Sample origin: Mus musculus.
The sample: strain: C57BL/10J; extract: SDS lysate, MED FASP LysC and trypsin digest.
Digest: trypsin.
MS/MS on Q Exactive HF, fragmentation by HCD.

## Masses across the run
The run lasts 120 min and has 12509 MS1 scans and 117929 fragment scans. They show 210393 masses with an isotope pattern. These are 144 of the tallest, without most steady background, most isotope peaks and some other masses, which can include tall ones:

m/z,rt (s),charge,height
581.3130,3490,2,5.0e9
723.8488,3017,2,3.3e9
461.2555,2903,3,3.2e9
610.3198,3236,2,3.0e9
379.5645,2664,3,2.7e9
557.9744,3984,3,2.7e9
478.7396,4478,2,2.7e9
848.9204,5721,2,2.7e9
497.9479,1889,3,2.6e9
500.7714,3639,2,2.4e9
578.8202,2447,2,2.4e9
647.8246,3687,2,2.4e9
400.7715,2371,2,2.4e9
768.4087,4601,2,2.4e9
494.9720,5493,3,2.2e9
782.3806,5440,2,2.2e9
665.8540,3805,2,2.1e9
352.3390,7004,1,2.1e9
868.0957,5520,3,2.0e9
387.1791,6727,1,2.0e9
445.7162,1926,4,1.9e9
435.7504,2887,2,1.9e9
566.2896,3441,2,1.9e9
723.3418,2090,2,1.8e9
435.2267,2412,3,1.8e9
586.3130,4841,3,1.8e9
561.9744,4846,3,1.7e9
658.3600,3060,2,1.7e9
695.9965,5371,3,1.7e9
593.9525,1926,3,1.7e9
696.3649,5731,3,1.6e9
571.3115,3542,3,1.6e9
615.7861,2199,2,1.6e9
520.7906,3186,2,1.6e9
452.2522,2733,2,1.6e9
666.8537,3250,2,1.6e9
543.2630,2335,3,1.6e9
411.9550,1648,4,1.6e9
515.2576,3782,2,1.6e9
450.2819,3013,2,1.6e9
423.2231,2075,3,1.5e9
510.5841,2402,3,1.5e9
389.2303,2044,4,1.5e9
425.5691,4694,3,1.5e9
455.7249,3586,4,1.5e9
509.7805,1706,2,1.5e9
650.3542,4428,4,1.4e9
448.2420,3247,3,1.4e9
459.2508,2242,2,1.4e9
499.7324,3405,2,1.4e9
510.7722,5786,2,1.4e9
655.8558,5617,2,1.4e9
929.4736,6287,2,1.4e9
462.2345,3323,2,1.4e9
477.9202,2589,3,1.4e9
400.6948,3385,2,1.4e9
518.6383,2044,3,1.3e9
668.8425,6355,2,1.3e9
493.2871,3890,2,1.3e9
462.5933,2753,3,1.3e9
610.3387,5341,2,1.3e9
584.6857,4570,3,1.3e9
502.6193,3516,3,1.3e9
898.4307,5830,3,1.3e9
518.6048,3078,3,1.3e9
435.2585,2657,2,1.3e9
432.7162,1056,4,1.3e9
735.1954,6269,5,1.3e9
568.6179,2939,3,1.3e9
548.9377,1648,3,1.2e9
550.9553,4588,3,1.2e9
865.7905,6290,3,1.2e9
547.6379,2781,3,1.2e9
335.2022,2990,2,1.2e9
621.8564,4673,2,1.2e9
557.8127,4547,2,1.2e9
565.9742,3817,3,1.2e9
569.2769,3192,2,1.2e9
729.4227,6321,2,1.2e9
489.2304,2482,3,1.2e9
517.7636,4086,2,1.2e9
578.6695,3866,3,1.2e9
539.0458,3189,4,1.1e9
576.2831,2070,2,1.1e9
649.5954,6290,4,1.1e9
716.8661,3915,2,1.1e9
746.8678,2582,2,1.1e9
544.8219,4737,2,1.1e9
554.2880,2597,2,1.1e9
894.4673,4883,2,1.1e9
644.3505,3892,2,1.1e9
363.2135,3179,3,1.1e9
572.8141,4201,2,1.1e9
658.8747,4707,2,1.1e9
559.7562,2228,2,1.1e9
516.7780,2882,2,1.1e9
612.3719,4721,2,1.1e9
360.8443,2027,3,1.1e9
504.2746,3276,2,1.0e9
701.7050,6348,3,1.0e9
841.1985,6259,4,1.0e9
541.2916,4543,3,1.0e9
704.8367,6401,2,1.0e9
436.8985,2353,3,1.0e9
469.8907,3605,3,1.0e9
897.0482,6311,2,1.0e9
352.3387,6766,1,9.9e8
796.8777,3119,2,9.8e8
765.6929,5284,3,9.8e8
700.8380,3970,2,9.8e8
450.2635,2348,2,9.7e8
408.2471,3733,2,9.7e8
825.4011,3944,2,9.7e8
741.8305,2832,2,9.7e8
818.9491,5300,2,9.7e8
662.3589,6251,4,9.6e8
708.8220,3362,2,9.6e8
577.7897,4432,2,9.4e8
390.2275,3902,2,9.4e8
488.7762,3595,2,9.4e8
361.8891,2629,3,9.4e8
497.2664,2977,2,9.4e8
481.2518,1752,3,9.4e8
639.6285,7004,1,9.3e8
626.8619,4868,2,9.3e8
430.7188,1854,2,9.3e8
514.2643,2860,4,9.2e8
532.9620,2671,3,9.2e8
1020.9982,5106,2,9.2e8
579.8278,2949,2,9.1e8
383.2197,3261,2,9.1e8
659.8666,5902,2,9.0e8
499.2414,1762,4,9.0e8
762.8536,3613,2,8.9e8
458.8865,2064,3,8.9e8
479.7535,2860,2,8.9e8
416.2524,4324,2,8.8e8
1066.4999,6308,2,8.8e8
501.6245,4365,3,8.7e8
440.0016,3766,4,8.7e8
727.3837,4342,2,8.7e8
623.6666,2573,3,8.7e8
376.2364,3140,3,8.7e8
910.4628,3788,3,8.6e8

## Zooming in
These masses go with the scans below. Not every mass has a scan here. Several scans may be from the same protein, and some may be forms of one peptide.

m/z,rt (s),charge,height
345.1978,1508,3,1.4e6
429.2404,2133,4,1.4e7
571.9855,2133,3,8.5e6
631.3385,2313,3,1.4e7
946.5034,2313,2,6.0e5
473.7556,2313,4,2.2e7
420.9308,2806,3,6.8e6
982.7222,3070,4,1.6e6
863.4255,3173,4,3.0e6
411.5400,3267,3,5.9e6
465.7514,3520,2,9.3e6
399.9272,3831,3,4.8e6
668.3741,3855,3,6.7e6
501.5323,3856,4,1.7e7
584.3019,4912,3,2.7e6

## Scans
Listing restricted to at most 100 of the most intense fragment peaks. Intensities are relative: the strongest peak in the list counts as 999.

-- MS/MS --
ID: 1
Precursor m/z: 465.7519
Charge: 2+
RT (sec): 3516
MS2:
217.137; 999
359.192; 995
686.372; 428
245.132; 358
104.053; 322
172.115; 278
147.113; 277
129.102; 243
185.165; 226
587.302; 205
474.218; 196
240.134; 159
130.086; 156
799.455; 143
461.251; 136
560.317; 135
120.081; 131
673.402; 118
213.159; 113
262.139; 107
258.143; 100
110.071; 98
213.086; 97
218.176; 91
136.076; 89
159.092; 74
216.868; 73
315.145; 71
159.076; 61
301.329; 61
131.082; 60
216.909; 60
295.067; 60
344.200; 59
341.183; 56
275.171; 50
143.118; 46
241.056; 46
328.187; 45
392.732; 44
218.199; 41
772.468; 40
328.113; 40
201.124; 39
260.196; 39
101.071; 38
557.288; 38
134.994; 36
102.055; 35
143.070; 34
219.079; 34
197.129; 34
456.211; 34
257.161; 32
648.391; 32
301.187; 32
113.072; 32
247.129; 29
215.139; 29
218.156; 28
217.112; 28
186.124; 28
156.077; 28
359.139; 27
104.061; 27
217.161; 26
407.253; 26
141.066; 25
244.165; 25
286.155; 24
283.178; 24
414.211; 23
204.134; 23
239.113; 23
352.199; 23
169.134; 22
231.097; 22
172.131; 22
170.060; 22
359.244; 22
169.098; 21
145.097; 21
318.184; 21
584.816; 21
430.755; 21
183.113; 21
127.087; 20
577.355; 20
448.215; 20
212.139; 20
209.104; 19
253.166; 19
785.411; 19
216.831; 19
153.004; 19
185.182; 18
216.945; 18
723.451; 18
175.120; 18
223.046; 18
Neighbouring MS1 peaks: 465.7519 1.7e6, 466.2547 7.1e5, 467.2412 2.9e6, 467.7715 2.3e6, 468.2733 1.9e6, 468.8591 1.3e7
Putative peptide: MLVIDPDK (confident, 99%)
Peak identities:
- 104.053: M immonium
- 129.102: y1-H2O
- 130.086: y1-NH3
- 147.113: y1
- 185.165: internal LV-CO
- 213.086: internal DP
- 213.159: internal LV
- 217.137: a2
- 245.132: b2
- 262.139: y2
- 328.113: internal DPD
- 328.187: internal VID
- 341.183: y3-H2O
- 344.200: b3
- 359.192: y3
- 456.211: y4-H2O
- 474.218: y4
- 587.302: y5
- 686.372: y6
- 799.455: y7

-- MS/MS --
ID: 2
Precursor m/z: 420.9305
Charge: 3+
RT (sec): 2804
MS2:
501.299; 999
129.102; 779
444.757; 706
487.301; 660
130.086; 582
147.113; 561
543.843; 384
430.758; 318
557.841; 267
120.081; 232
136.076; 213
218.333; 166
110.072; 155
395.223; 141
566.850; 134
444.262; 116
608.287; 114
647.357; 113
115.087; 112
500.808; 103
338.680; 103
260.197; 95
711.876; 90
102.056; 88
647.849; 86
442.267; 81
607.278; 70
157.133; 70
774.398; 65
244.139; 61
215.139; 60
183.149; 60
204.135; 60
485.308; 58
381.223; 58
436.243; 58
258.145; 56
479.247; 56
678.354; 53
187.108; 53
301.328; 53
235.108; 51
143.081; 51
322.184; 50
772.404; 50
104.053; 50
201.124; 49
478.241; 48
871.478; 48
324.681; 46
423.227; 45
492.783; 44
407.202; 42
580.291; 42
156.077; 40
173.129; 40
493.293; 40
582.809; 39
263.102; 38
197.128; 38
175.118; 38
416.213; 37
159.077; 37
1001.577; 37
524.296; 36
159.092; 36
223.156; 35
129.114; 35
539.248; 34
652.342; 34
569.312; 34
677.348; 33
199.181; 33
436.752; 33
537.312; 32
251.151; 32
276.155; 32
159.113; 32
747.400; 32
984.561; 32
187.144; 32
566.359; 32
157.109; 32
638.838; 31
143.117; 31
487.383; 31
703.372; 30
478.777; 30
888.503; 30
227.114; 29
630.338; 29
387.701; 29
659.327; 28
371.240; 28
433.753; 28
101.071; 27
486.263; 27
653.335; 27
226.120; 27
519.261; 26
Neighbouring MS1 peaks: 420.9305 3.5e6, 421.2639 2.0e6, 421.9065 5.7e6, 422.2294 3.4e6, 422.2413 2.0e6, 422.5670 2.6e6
Putative peptide: RAYRELVLLK (confident, 99%)
Peak identities:
- 102.056: E immonium
- 129.102: y1-H2O
- 129.114: a1
- 130.086: y1-NH3
- 136.076: Y immonium
- 147.113: y1
- 187.144: y3++
- 235.108: internal AY
- 260.197: y2
- 338.680: b5++
- 395.223: b6++
- 436.243: b7-NH3++
- 444.757: b7++
- 492.783: b8-NH3++
- 501.299: b8++
- 543.843: y9-H2O++
- 557.841: b9++
- 659.327: b5-NH3
- 772.404: b6-NH3
- 871.478: b7-NH3
- 888.503: b7
- 984.561: b8-NH3

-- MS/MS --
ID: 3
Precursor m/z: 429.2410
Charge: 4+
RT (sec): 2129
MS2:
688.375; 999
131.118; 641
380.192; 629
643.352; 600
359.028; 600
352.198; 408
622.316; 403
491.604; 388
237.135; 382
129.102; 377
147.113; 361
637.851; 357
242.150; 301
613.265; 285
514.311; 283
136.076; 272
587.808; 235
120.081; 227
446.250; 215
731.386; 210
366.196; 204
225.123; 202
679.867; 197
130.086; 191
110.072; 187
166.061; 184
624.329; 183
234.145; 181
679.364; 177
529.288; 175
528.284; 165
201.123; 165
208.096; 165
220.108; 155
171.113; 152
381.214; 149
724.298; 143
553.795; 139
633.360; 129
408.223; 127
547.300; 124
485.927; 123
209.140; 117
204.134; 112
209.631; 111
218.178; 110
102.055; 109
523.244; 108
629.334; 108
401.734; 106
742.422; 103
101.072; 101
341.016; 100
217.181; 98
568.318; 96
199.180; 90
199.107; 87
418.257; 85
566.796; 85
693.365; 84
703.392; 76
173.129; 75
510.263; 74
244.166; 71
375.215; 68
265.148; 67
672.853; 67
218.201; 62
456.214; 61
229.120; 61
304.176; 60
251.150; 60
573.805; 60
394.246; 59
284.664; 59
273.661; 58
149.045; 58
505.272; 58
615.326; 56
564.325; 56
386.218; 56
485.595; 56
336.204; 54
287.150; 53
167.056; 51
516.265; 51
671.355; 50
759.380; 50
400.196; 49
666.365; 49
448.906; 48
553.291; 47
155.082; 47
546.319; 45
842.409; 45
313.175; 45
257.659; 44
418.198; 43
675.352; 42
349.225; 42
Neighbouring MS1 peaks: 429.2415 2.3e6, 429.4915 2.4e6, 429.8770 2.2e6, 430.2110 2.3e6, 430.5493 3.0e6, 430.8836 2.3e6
Putative peptide: LQPTVRNYVENRPK (confident, 99%)
Peak identities:
- 101.072: Q immonium
- 102.055: E immonium
- 129.102: y1-H2O
- 130.086: y1-NH3
- 136.076: Y immonium
- 147.113: y1
- 225.123: b2-NH3
- 242.150: b2
- 244.166: y2
- 257.659: y4++
- 313.175: y5-H2O++
- 400.196: internal ENR
- 491.604: y12+++
- 510.263: y8++
- 514.311: y4
- 568.318: internal PTVRN
- 629.334: y10-NH3++
- 637.851: y10++
- 643.352: y5
- 679.364: y11-H2O++
- 679.867: y11-NH3++
- 688.375: y11++
- 731.386: internal PTVRNY
- 742.422: y6

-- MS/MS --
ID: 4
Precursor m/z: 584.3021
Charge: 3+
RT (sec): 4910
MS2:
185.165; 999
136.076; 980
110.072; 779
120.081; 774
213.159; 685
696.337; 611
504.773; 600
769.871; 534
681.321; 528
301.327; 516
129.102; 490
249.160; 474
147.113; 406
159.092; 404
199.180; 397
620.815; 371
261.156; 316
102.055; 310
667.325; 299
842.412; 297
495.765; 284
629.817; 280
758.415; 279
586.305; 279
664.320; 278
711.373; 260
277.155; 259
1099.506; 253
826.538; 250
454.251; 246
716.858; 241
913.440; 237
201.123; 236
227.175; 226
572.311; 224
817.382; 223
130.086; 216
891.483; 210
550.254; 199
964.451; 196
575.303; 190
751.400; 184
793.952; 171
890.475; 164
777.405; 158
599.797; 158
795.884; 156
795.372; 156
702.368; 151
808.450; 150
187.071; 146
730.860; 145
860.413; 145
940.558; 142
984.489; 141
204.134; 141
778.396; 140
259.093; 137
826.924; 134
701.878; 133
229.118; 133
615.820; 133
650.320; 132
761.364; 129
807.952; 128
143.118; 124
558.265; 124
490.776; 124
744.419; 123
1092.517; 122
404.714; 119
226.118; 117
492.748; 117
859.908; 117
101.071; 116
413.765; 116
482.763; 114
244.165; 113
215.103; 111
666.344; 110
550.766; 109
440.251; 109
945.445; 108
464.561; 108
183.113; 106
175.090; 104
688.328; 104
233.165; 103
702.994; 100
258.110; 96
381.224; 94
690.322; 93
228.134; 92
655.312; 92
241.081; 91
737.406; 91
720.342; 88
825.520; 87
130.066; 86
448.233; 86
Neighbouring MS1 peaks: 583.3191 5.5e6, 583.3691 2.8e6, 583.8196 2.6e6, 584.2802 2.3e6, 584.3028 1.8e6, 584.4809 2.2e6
Putative peptide: VLFPGRDYIDQWNK (fairly confident, 90%)
Peak identities:
- 101.071: Q immonium
- 120.081: F immonium
- 129.102: y1-H2O
- 130.086: y1-NH3
- 136.076: Y immonium
- 147.113: y1
- 159.092: W immonium
- 185.165: a2
- 213.159: b2
- 261.156: y2
- 464.561: y11+++
- 558.265: y4-NH3
- 690.322: y5
- 696.337: y11++
- 761.364: y12-NH3++
- 769.871: y12++

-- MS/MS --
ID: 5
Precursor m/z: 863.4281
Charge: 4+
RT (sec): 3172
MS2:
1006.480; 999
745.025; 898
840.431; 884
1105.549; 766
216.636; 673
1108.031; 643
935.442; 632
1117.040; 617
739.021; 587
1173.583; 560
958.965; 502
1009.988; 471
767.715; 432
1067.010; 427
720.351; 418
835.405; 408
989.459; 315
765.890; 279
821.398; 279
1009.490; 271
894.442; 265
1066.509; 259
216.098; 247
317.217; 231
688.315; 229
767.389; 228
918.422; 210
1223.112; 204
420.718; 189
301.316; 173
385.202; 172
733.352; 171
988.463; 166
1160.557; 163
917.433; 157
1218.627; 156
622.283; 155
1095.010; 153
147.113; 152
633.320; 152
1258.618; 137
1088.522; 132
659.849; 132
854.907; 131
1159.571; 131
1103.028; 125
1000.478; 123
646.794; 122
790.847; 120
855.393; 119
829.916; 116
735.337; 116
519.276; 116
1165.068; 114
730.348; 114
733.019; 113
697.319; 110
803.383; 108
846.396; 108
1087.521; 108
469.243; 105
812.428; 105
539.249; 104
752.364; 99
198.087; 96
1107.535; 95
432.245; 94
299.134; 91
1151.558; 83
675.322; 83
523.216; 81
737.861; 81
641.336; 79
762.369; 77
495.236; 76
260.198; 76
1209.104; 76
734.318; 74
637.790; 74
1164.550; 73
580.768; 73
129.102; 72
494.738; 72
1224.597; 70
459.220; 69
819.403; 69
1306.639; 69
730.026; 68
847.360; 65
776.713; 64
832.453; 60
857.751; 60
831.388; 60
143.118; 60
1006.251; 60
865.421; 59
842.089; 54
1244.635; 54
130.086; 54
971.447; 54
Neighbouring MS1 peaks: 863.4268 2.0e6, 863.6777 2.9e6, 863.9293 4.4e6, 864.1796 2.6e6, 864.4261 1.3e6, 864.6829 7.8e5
Putative peptide: AGRAGVEAGAPPGRAPDQEETNTLVANTSNSN(+0.98)GLK (confident, 98%)
Peak identities:
- 129.102: y1-H2O
- 130.086: y1-NH3
- 147.113: y1
- 198.087: internal TN-H2O
- 216.098: internal TN
- 260.198: y2
- 317.217: y3
- 385.202: b9++
- 420.718: b10++
- 432.245: y4
- 459.220: y9-H2O++
- 469.243: b11++
- 494.738: y10-H2O++
- 495.236: y10-NH3++
- 519.276: y5
- 633.320: y6
- 641.336: b7
- 659.849: b15++
- 720.351: y7
- 745.025: b23+++
- 752.364: b9-NH3
- 765.890: b17++
- 803.383: y8-H2O
- 821.398: y8
- 829.916: b18++
- 840.431: b10
- 894.442: b19++
- 917.433: y9-H2O
- 918.422: y9-NH3
- 935.442: y9
- 958.965: b20++
- 988.463: y10-H2O
- 989.459: y10-NH3
- 1000.478: b21-H2O++
- 1006.480: y10
- 1009.490: b21++
- 1009.988: b21++ 13C
- 1066.509: b22++
- 1067.010: y20++
- 1088.522: y11-NH3
- 1105.549: y11
- 1108.031: b23-H2O++
- 1117.040: b23++
- 1165.068: b24-NH3++
- 1173.583: b24++
- 1218.627: y12
- 1223.112: b25++
- 1258.618: b26++
- 1306.639: b27-H2O++

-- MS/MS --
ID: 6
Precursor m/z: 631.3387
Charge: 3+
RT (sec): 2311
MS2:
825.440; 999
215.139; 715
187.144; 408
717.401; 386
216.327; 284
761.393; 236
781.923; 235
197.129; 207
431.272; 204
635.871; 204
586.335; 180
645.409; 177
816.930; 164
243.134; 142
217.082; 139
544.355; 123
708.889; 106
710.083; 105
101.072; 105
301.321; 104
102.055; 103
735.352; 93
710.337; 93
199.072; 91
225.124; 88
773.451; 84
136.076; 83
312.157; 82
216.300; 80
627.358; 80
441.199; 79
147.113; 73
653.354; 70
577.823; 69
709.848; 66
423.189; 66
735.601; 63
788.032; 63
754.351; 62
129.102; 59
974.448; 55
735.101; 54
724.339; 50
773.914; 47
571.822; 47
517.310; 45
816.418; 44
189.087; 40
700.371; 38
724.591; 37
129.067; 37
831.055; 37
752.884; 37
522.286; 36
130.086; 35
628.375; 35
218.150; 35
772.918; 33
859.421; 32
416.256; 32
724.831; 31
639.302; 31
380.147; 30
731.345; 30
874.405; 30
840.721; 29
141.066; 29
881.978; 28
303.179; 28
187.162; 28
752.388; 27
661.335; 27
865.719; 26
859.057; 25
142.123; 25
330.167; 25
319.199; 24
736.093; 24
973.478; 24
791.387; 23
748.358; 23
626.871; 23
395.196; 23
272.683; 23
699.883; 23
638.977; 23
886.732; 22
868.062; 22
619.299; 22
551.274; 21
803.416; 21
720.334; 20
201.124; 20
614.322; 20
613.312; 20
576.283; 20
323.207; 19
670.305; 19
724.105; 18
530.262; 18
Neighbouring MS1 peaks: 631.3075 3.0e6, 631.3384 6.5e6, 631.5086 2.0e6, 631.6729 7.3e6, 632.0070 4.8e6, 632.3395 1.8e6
Putative peptide: ELSEYVRNQQTIGARK (confident, 99%)
Peak identities:
- 101.072: Q immonium
- 102.055: a1
- 129.067: internal GA
- 129.102: y1-H2O
- 130.086: y1-NH3
- 136.076: Y immonium
- 147.113: y1
- 189.087: internal SE-CO
- 199.072: internal SE-H2O
- 201.124: internal LS
- 215.139: a2
- 217.082: internal SE
- 225.124: b2-H2O
- 243.134: b2
- 272.683: y5++
- 312.157: b3-H2O
- 323.207: y6++
- 330.167: b3
- 380.147: internal SEY
- 431.272: y4
- 441.199: b4-H2O
- 544.355: y5
- 551.274: b9-H2O++
- 577.823: y10-NH3++
- 586.335: y10++
- 626.871: y11-H2O++
- 627.358: y11-NH3++
- 628.375: y6-NH3
- 635.871: y11++
- 645.409: y6
- 708.889: y12-NH3++
- 717.401: y12++
- 772.918: y13-H2O++
- 781.923: y13++
- 816.930: y14-NH3++
- 825.440: y14++
- 859.421: b7-H2O
- 881.978: y15++
- 973.478: b8-H2O
- 974.448: b8-NH3

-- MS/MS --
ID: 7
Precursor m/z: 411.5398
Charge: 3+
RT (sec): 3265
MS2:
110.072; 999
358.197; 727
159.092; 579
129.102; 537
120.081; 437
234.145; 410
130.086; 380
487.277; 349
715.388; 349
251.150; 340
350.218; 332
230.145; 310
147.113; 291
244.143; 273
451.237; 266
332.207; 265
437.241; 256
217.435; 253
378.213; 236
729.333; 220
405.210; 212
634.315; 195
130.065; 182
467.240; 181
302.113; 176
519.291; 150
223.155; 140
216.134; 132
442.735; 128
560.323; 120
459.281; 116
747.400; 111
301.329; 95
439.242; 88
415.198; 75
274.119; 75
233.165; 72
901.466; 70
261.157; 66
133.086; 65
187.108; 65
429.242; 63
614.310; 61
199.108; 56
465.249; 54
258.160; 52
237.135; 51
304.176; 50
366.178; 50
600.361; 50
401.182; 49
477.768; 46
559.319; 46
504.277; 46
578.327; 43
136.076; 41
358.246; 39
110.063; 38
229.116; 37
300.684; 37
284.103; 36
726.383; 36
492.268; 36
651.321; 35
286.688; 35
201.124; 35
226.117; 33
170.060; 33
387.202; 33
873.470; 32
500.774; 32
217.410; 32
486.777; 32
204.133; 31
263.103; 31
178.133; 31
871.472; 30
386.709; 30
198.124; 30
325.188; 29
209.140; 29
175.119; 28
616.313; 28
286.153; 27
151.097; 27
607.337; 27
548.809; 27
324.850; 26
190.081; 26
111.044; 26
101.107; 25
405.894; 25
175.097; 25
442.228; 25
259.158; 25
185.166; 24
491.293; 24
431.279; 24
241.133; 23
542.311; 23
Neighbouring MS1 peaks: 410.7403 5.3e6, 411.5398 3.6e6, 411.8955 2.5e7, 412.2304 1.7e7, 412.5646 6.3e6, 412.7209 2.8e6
Putative peptide: RFYFDVGSNK (confident, 99%)
Peak identities:
- 101.107: K immonium
- 120.081: F immonium
- 129.102: y1-H2O
- 130.086: y1-NH3
- 136.076: Y immonium
- 147.113: y1
- 261.157: y2
- 304.176: b2
- 387.202: y4-H2O
- 405.210: y4
- 439.242: a3
- 467.240: b3
- 504.277: y5
- 614.310: b4
- 729.333: b5
Another precursor seems to contribute: HLVHLDWVSK/3 at m/z 411.90, with y2 234.145, b2 251.150, b3 350.218, b4 487.277, y4 519.291, b5 600.361, y5 634.315, b6 715.388, y6 747.400, b7 901.466

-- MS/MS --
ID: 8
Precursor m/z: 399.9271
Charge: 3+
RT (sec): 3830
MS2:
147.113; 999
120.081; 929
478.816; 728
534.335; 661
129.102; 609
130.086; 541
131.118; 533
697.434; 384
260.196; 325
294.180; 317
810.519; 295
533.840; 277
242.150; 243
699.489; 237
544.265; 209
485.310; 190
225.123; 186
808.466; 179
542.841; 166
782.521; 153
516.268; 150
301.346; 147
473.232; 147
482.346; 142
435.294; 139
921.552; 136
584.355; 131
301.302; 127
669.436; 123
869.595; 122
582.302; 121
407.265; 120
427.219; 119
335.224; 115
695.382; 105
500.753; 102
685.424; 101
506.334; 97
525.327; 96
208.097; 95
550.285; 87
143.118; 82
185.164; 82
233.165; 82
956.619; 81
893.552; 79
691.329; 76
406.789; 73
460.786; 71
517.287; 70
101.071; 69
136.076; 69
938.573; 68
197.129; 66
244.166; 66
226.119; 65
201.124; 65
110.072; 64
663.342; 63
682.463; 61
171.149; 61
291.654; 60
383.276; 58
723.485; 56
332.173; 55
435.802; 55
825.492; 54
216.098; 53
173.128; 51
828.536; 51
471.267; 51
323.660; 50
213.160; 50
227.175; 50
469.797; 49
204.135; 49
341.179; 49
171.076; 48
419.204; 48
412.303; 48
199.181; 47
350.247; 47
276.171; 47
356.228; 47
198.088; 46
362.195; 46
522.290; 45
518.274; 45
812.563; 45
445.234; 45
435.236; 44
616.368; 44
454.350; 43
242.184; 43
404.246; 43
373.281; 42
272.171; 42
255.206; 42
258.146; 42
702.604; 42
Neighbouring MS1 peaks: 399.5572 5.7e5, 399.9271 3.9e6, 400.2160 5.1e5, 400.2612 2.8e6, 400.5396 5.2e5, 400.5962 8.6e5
Putative peptide: LQSGIGRLILK (confident, 99%)
Peak identities:
- 101.071: Q immonium
- 129.102: y1-H2O
- 130.086: y1-NH3
- 147.113: y1
- 198.088: internal QS-H2O
- 199.181: internal LI-CO
- 216.098: internal QS
- 225.123: b2-NH3
- 227.175: internal LI
- 242.150: b2
- 242.184: y2-H2O
- 258.146: internal SGI
- 260.196: y2
- 350.247: y6++
- 373.281: y3
- 383.276: internal RLI
- 404.246: b8-H2O++
- 406.789: y7++
- 435.294: y8++
- 460.786: b9-H2O++
- 469.797: b9++
- 478.816: y9++
- 533.840: y10-H2O++
- 534.335: y10-NH3++
- 542.841: y10++
- 682.463: y6-NH3
- 695.382: b7-NH3
- 699.489: y6
- 808.466: b8-NH3
- 812.563: y7
- 825.492: b8
- 869.595: y8
- 921.552: b9-NH3
- 938.573: b9
- 956.619: y9
Another precursor seems to contribute: MRGQAFVIFK/3 at m/z 399.56, with y2 294.180, y3 407.265, b4 473.232, y4 506.334, b5 544.265, b6 691.329

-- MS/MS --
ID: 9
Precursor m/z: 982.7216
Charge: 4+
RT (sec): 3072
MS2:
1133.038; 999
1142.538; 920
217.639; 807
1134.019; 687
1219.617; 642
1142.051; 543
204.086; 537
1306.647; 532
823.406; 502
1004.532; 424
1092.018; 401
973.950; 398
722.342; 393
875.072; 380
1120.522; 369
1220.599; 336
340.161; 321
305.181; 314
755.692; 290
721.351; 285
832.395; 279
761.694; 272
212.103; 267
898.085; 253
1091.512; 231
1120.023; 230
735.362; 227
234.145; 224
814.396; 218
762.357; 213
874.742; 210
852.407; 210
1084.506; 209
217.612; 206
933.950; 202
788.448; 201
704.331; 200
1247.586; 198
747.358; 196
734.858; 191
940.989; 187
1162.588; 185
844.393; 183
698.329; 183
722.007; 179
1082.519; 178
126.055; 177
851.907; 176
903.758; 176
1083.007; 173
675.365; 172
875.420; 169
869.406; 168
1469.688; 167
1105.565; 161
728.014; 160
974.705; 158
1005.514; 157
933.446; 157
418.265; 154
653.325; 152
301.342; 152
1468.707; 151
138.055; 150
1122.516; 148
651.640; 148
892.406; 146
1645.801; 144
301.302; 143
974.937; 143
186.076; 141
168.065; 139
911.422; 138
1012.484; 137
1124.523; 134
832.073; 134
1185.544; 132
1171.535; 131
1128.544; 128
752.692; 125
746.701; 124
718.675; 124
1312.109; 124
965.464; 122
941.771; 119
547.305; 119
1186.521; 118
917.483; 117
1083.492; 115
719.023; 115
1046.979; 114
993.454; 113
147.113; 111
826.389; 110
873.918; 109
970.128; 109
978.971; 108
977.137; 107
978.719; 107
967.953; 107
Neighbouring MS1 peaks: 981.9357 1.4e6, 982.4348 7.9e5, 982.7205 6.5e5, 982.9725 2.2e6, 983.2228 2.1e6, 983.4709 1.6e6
Putative peptide: SRLYPQAQHSHYPHYSASATPNQSGGTSEIQELASK (confident, 99%)
Peak identities:
- 147.113: y1
- 212.103: internal PN
- 234.145: y2
- 305.181: y3
- 340.161: internal PNQ
- 418.265: y4
- 547.305: y5
- 651.640: b16+++
- 653.325: b11++
- 675.365: y6
- 704.331: b18+++
- 728.014: b19+++
- 734.858: b12++
- 735.362: b12++ 13C
- 761.694: b20+++
- 788.448: y7
- 814.396: y16-H2O++
- 823.406: y16++
- 832.073: b22+++
- 851.907: b14++
- 852.407: b14++ 13C
- 873.918: y17++
- 874.742: b23+++
- 875.072: y25+++
- 903.758: b24+++
- 917.483: y8
- 933.446: b15++
- 933.950: b15++ 13C
- 941.771: b26+++
- 967.953: b16-H2O++
- 1004.532: y9
- 1012.484: b17++
- 1046.979: b18-H2O++
- 1082.519: b19-H2O++
- 1083.007: b19-NH3++
- 1091.512: b19++
- 1092.018: b19++ 13C
- 1105.565: y10
- 1133.038: b20-H2O++
- 1142.051: b20++
- 1162.588: y11
- 1219.617: y12
- 1247.586: b22++
- 1306.647: y13
- 1312.109: y25++
- 1468.707: b12
- 1645.801: y16

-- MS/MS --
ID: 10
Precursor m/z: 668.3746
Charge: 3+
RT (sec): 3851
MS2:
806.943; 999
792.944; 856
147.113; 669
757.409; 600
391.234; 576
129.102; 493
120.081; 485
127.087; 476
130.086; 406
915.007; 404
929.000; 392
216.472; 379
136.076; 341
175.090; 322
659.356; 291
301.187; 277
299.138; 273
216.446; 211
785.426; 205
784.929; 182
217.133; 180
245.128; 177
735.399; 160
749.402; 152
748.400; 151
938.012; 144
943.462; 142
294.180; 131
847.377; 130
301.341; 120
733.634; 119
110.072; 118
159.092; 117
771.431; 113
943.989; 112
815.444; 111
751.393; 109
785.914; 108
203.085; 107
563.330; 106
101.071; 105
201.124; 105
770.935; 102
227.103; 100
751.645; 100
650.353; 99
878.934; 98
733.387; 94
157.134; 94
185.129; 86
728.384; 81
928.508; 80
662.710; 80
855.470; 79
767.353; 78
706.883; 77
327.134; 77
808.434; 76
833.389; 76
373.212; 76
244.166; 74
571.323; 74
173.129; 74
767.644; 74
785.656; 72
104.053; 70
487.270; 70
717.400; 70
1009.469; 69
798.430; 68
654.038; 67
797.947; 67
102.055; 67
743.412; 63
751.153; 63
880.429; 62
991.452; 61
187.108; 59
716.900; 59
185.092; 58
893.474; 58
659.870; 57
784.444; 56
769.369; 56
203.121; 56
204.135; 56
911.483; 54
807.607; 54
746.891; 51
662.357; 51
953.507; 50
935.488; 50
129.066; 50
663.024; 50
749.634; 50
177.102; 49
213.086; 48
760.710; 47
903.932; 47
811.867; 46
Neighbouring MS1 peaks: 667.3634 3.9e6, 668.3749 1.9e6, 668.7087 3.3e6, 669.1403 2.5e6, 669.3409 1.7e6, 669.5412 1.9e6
Putative peptide: VSEVRPPYRNTITVPFK (confident, 99%)
Peak identities:
- 102.055: E immonium
- 120.081: F immonium
- 129.102: y1-H2O
- 130.086: y1-NH3
- 136.076: Y immonium
- 147.113: y1
- 187.108: b2
- 294.180: y2
- 391.234: y3
- 563.330: y14+++
- 571.323: b5
- 650.353: b11++
- 659.870: y11-NH3++
- 706.883: b12++
- 716.900: y12++
- 717.400: y12++ 13C
- 748.400: b7-NH3
- 757.409: b13++
- 797.947: b14-H2O++
- 798.430: b14-NH3++
- 806.943: b14++
- 855.470: b15++
- 929.000: b16++

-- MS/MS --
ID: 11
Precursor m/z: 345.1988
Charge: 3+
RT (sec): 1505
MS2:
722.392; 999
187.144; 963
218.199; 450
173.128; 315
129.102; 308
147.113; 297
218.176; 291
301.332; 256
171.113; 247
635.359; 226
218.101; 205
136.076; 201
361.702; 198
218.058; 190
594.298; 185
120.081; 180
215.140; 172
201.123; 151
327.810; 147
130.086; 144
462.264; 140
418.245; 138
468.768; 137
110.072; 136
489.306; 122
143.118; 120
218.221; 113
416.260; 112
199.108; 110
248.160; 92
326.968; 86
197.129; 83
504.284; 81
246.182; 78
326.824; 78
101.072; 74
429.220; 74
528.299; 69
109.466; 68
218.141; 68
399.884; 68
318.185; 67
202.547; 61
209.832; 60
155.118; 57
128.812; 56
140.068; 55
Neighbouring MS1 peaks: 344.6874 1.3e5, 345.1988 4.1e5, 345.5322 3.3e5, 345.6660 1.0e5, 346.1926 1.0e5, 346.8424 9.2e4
Putative peptide: PTLSGQRFK (confident, 99%)
Peak identities:
- 101.072: Q immonium
- 120.081: F immonium
- 129.102: y1-H2O
- 130.086: y1-NH3
- 147.113: y1
- 171.113: a2
- 199.108: b2
- 318.185: y5++
- 361.702: y6++
- 418.245: y7++
- 429.220: internal SGQR
- 468.768: y8++
- 635.359: y5
- 722.392: y6

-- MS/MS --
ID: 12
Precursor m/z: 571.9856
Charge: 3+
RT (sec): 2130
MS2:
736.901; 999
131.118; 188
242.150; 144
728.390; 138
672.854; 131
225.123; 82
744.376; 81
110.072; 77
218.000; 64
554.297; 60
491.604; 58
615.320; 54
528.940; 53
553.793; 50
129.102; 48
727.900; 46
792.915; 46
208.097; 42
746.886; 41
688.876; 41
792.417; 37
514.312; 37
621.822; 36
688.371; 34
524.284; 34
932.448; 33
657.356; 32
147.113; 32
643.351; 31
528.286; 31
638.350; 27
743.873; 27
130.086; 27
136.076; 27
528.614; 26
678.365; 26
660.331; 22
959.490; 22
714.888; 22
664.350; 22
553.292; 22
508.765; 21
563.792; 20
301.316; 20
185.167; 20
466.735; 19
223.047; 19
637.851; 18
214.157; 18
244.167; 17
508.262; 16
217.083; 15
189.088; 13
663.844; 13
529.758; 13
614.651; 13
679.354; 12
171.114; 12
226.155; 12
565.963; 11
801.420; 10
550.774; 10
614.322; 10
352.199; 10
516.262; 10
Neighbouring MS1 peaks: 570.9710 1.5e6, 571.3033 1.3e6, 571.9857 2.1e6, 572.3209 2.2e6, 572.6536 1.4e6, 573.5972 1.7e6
The same neutral mass as scan 3, in a different charge state and at about the same time. Recurring here: scan 3's b2, y1, y2, y4, y5, y10++, y11++ and y12+++.
Putative peptide: LQPTVRNYVENRPK (confident, 99%)
Peak identities:
- 129.102: y1-H2O
- 130.086: y1-NH3
- 136.076: Y immonium
- 147.113: y1
- 214.157: a2
- 225.123: b2-NH3
- 226.155: y2-H2O
- 242.150: b2
- 244.167: y2
- 491.604: y12+++
- 514.312: y4
- 637.851: y10++
- 638.350: y10++ 13C
- 643.351: y5
- 688.371: y11++
- 688.876: y11++ 13C
- 727.900: y12-H2O++
- 728.390: y12-NH3++
- 736.901: y12++
- 792.417: y13-NH3++
- 792.915: y13-NH3++ 13C

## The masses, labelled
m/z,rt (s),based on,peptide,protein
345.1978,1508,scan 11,PTLSGQRFK,Bzw1
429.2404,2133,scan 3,LQPTVRNYVENRPK,Mapk9 (or a close relative)
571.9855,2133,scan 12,LQPTVRNYVENRPK,Mapk9 (or a close relative)
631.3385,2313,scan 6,ELSEYVRNQQTIGARK,Bzw1
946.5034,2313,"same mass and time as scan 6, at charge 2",ELSEYVRNQQTIGARK,Bzw1
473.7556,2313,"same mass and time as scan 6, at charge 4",ELSEYVRNQQTIGARK,Bzw1
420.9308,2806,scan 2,RAYRELVLLK,Mapk9
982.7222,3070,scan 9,SRLYPQAQHSHYPHYSASATPNQSGGTSEIQELASK,Purg
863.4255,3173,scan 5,AGRAGVEAGAPPGRAPDQEETNTLVANTSNSN(+0.98)GLK,Slc30a1
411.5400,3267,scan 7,RFYFDVGSNK,Purg
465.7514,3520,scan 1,MLVIDPDK,Mapk9
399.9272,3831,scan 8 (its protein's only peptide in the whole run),LQSGIGRLILK,Ablim3 (rests on one peptide)
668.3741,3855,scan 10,VSEVRPPYRNTITVPFK,Purg
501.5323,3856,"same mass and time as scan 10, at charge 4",VSEVRPPYRNTITVPFK,Purg
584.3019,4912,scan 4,VLFPGRDYIDQWNK,Mapk9

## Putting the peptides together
- Scans 1, 2, 3, 4 and 12: 4 peptides of Mitogen-activated protein kinase 9 (Mapk9, Q9WTU6). These scans cover residues 69-78, 223-236, 252-265 and 301-308 of its 423 residues. 1 of the peptides could also come from a close relative.
- Scans 6 and 11: 2 peptides of eIF5-mimic protein 2 (Bzw1, Q9CQC6). These scans cover residues 9-17 and 240-255 of its 419 residues.
- Scans 7, 9 and 10: 3 peptides of Purine-rich element-binding protein gamma (Purg, Q8R4E6). These scans cover residues 31-66, 276-285 and 292-308 of its 350 residues.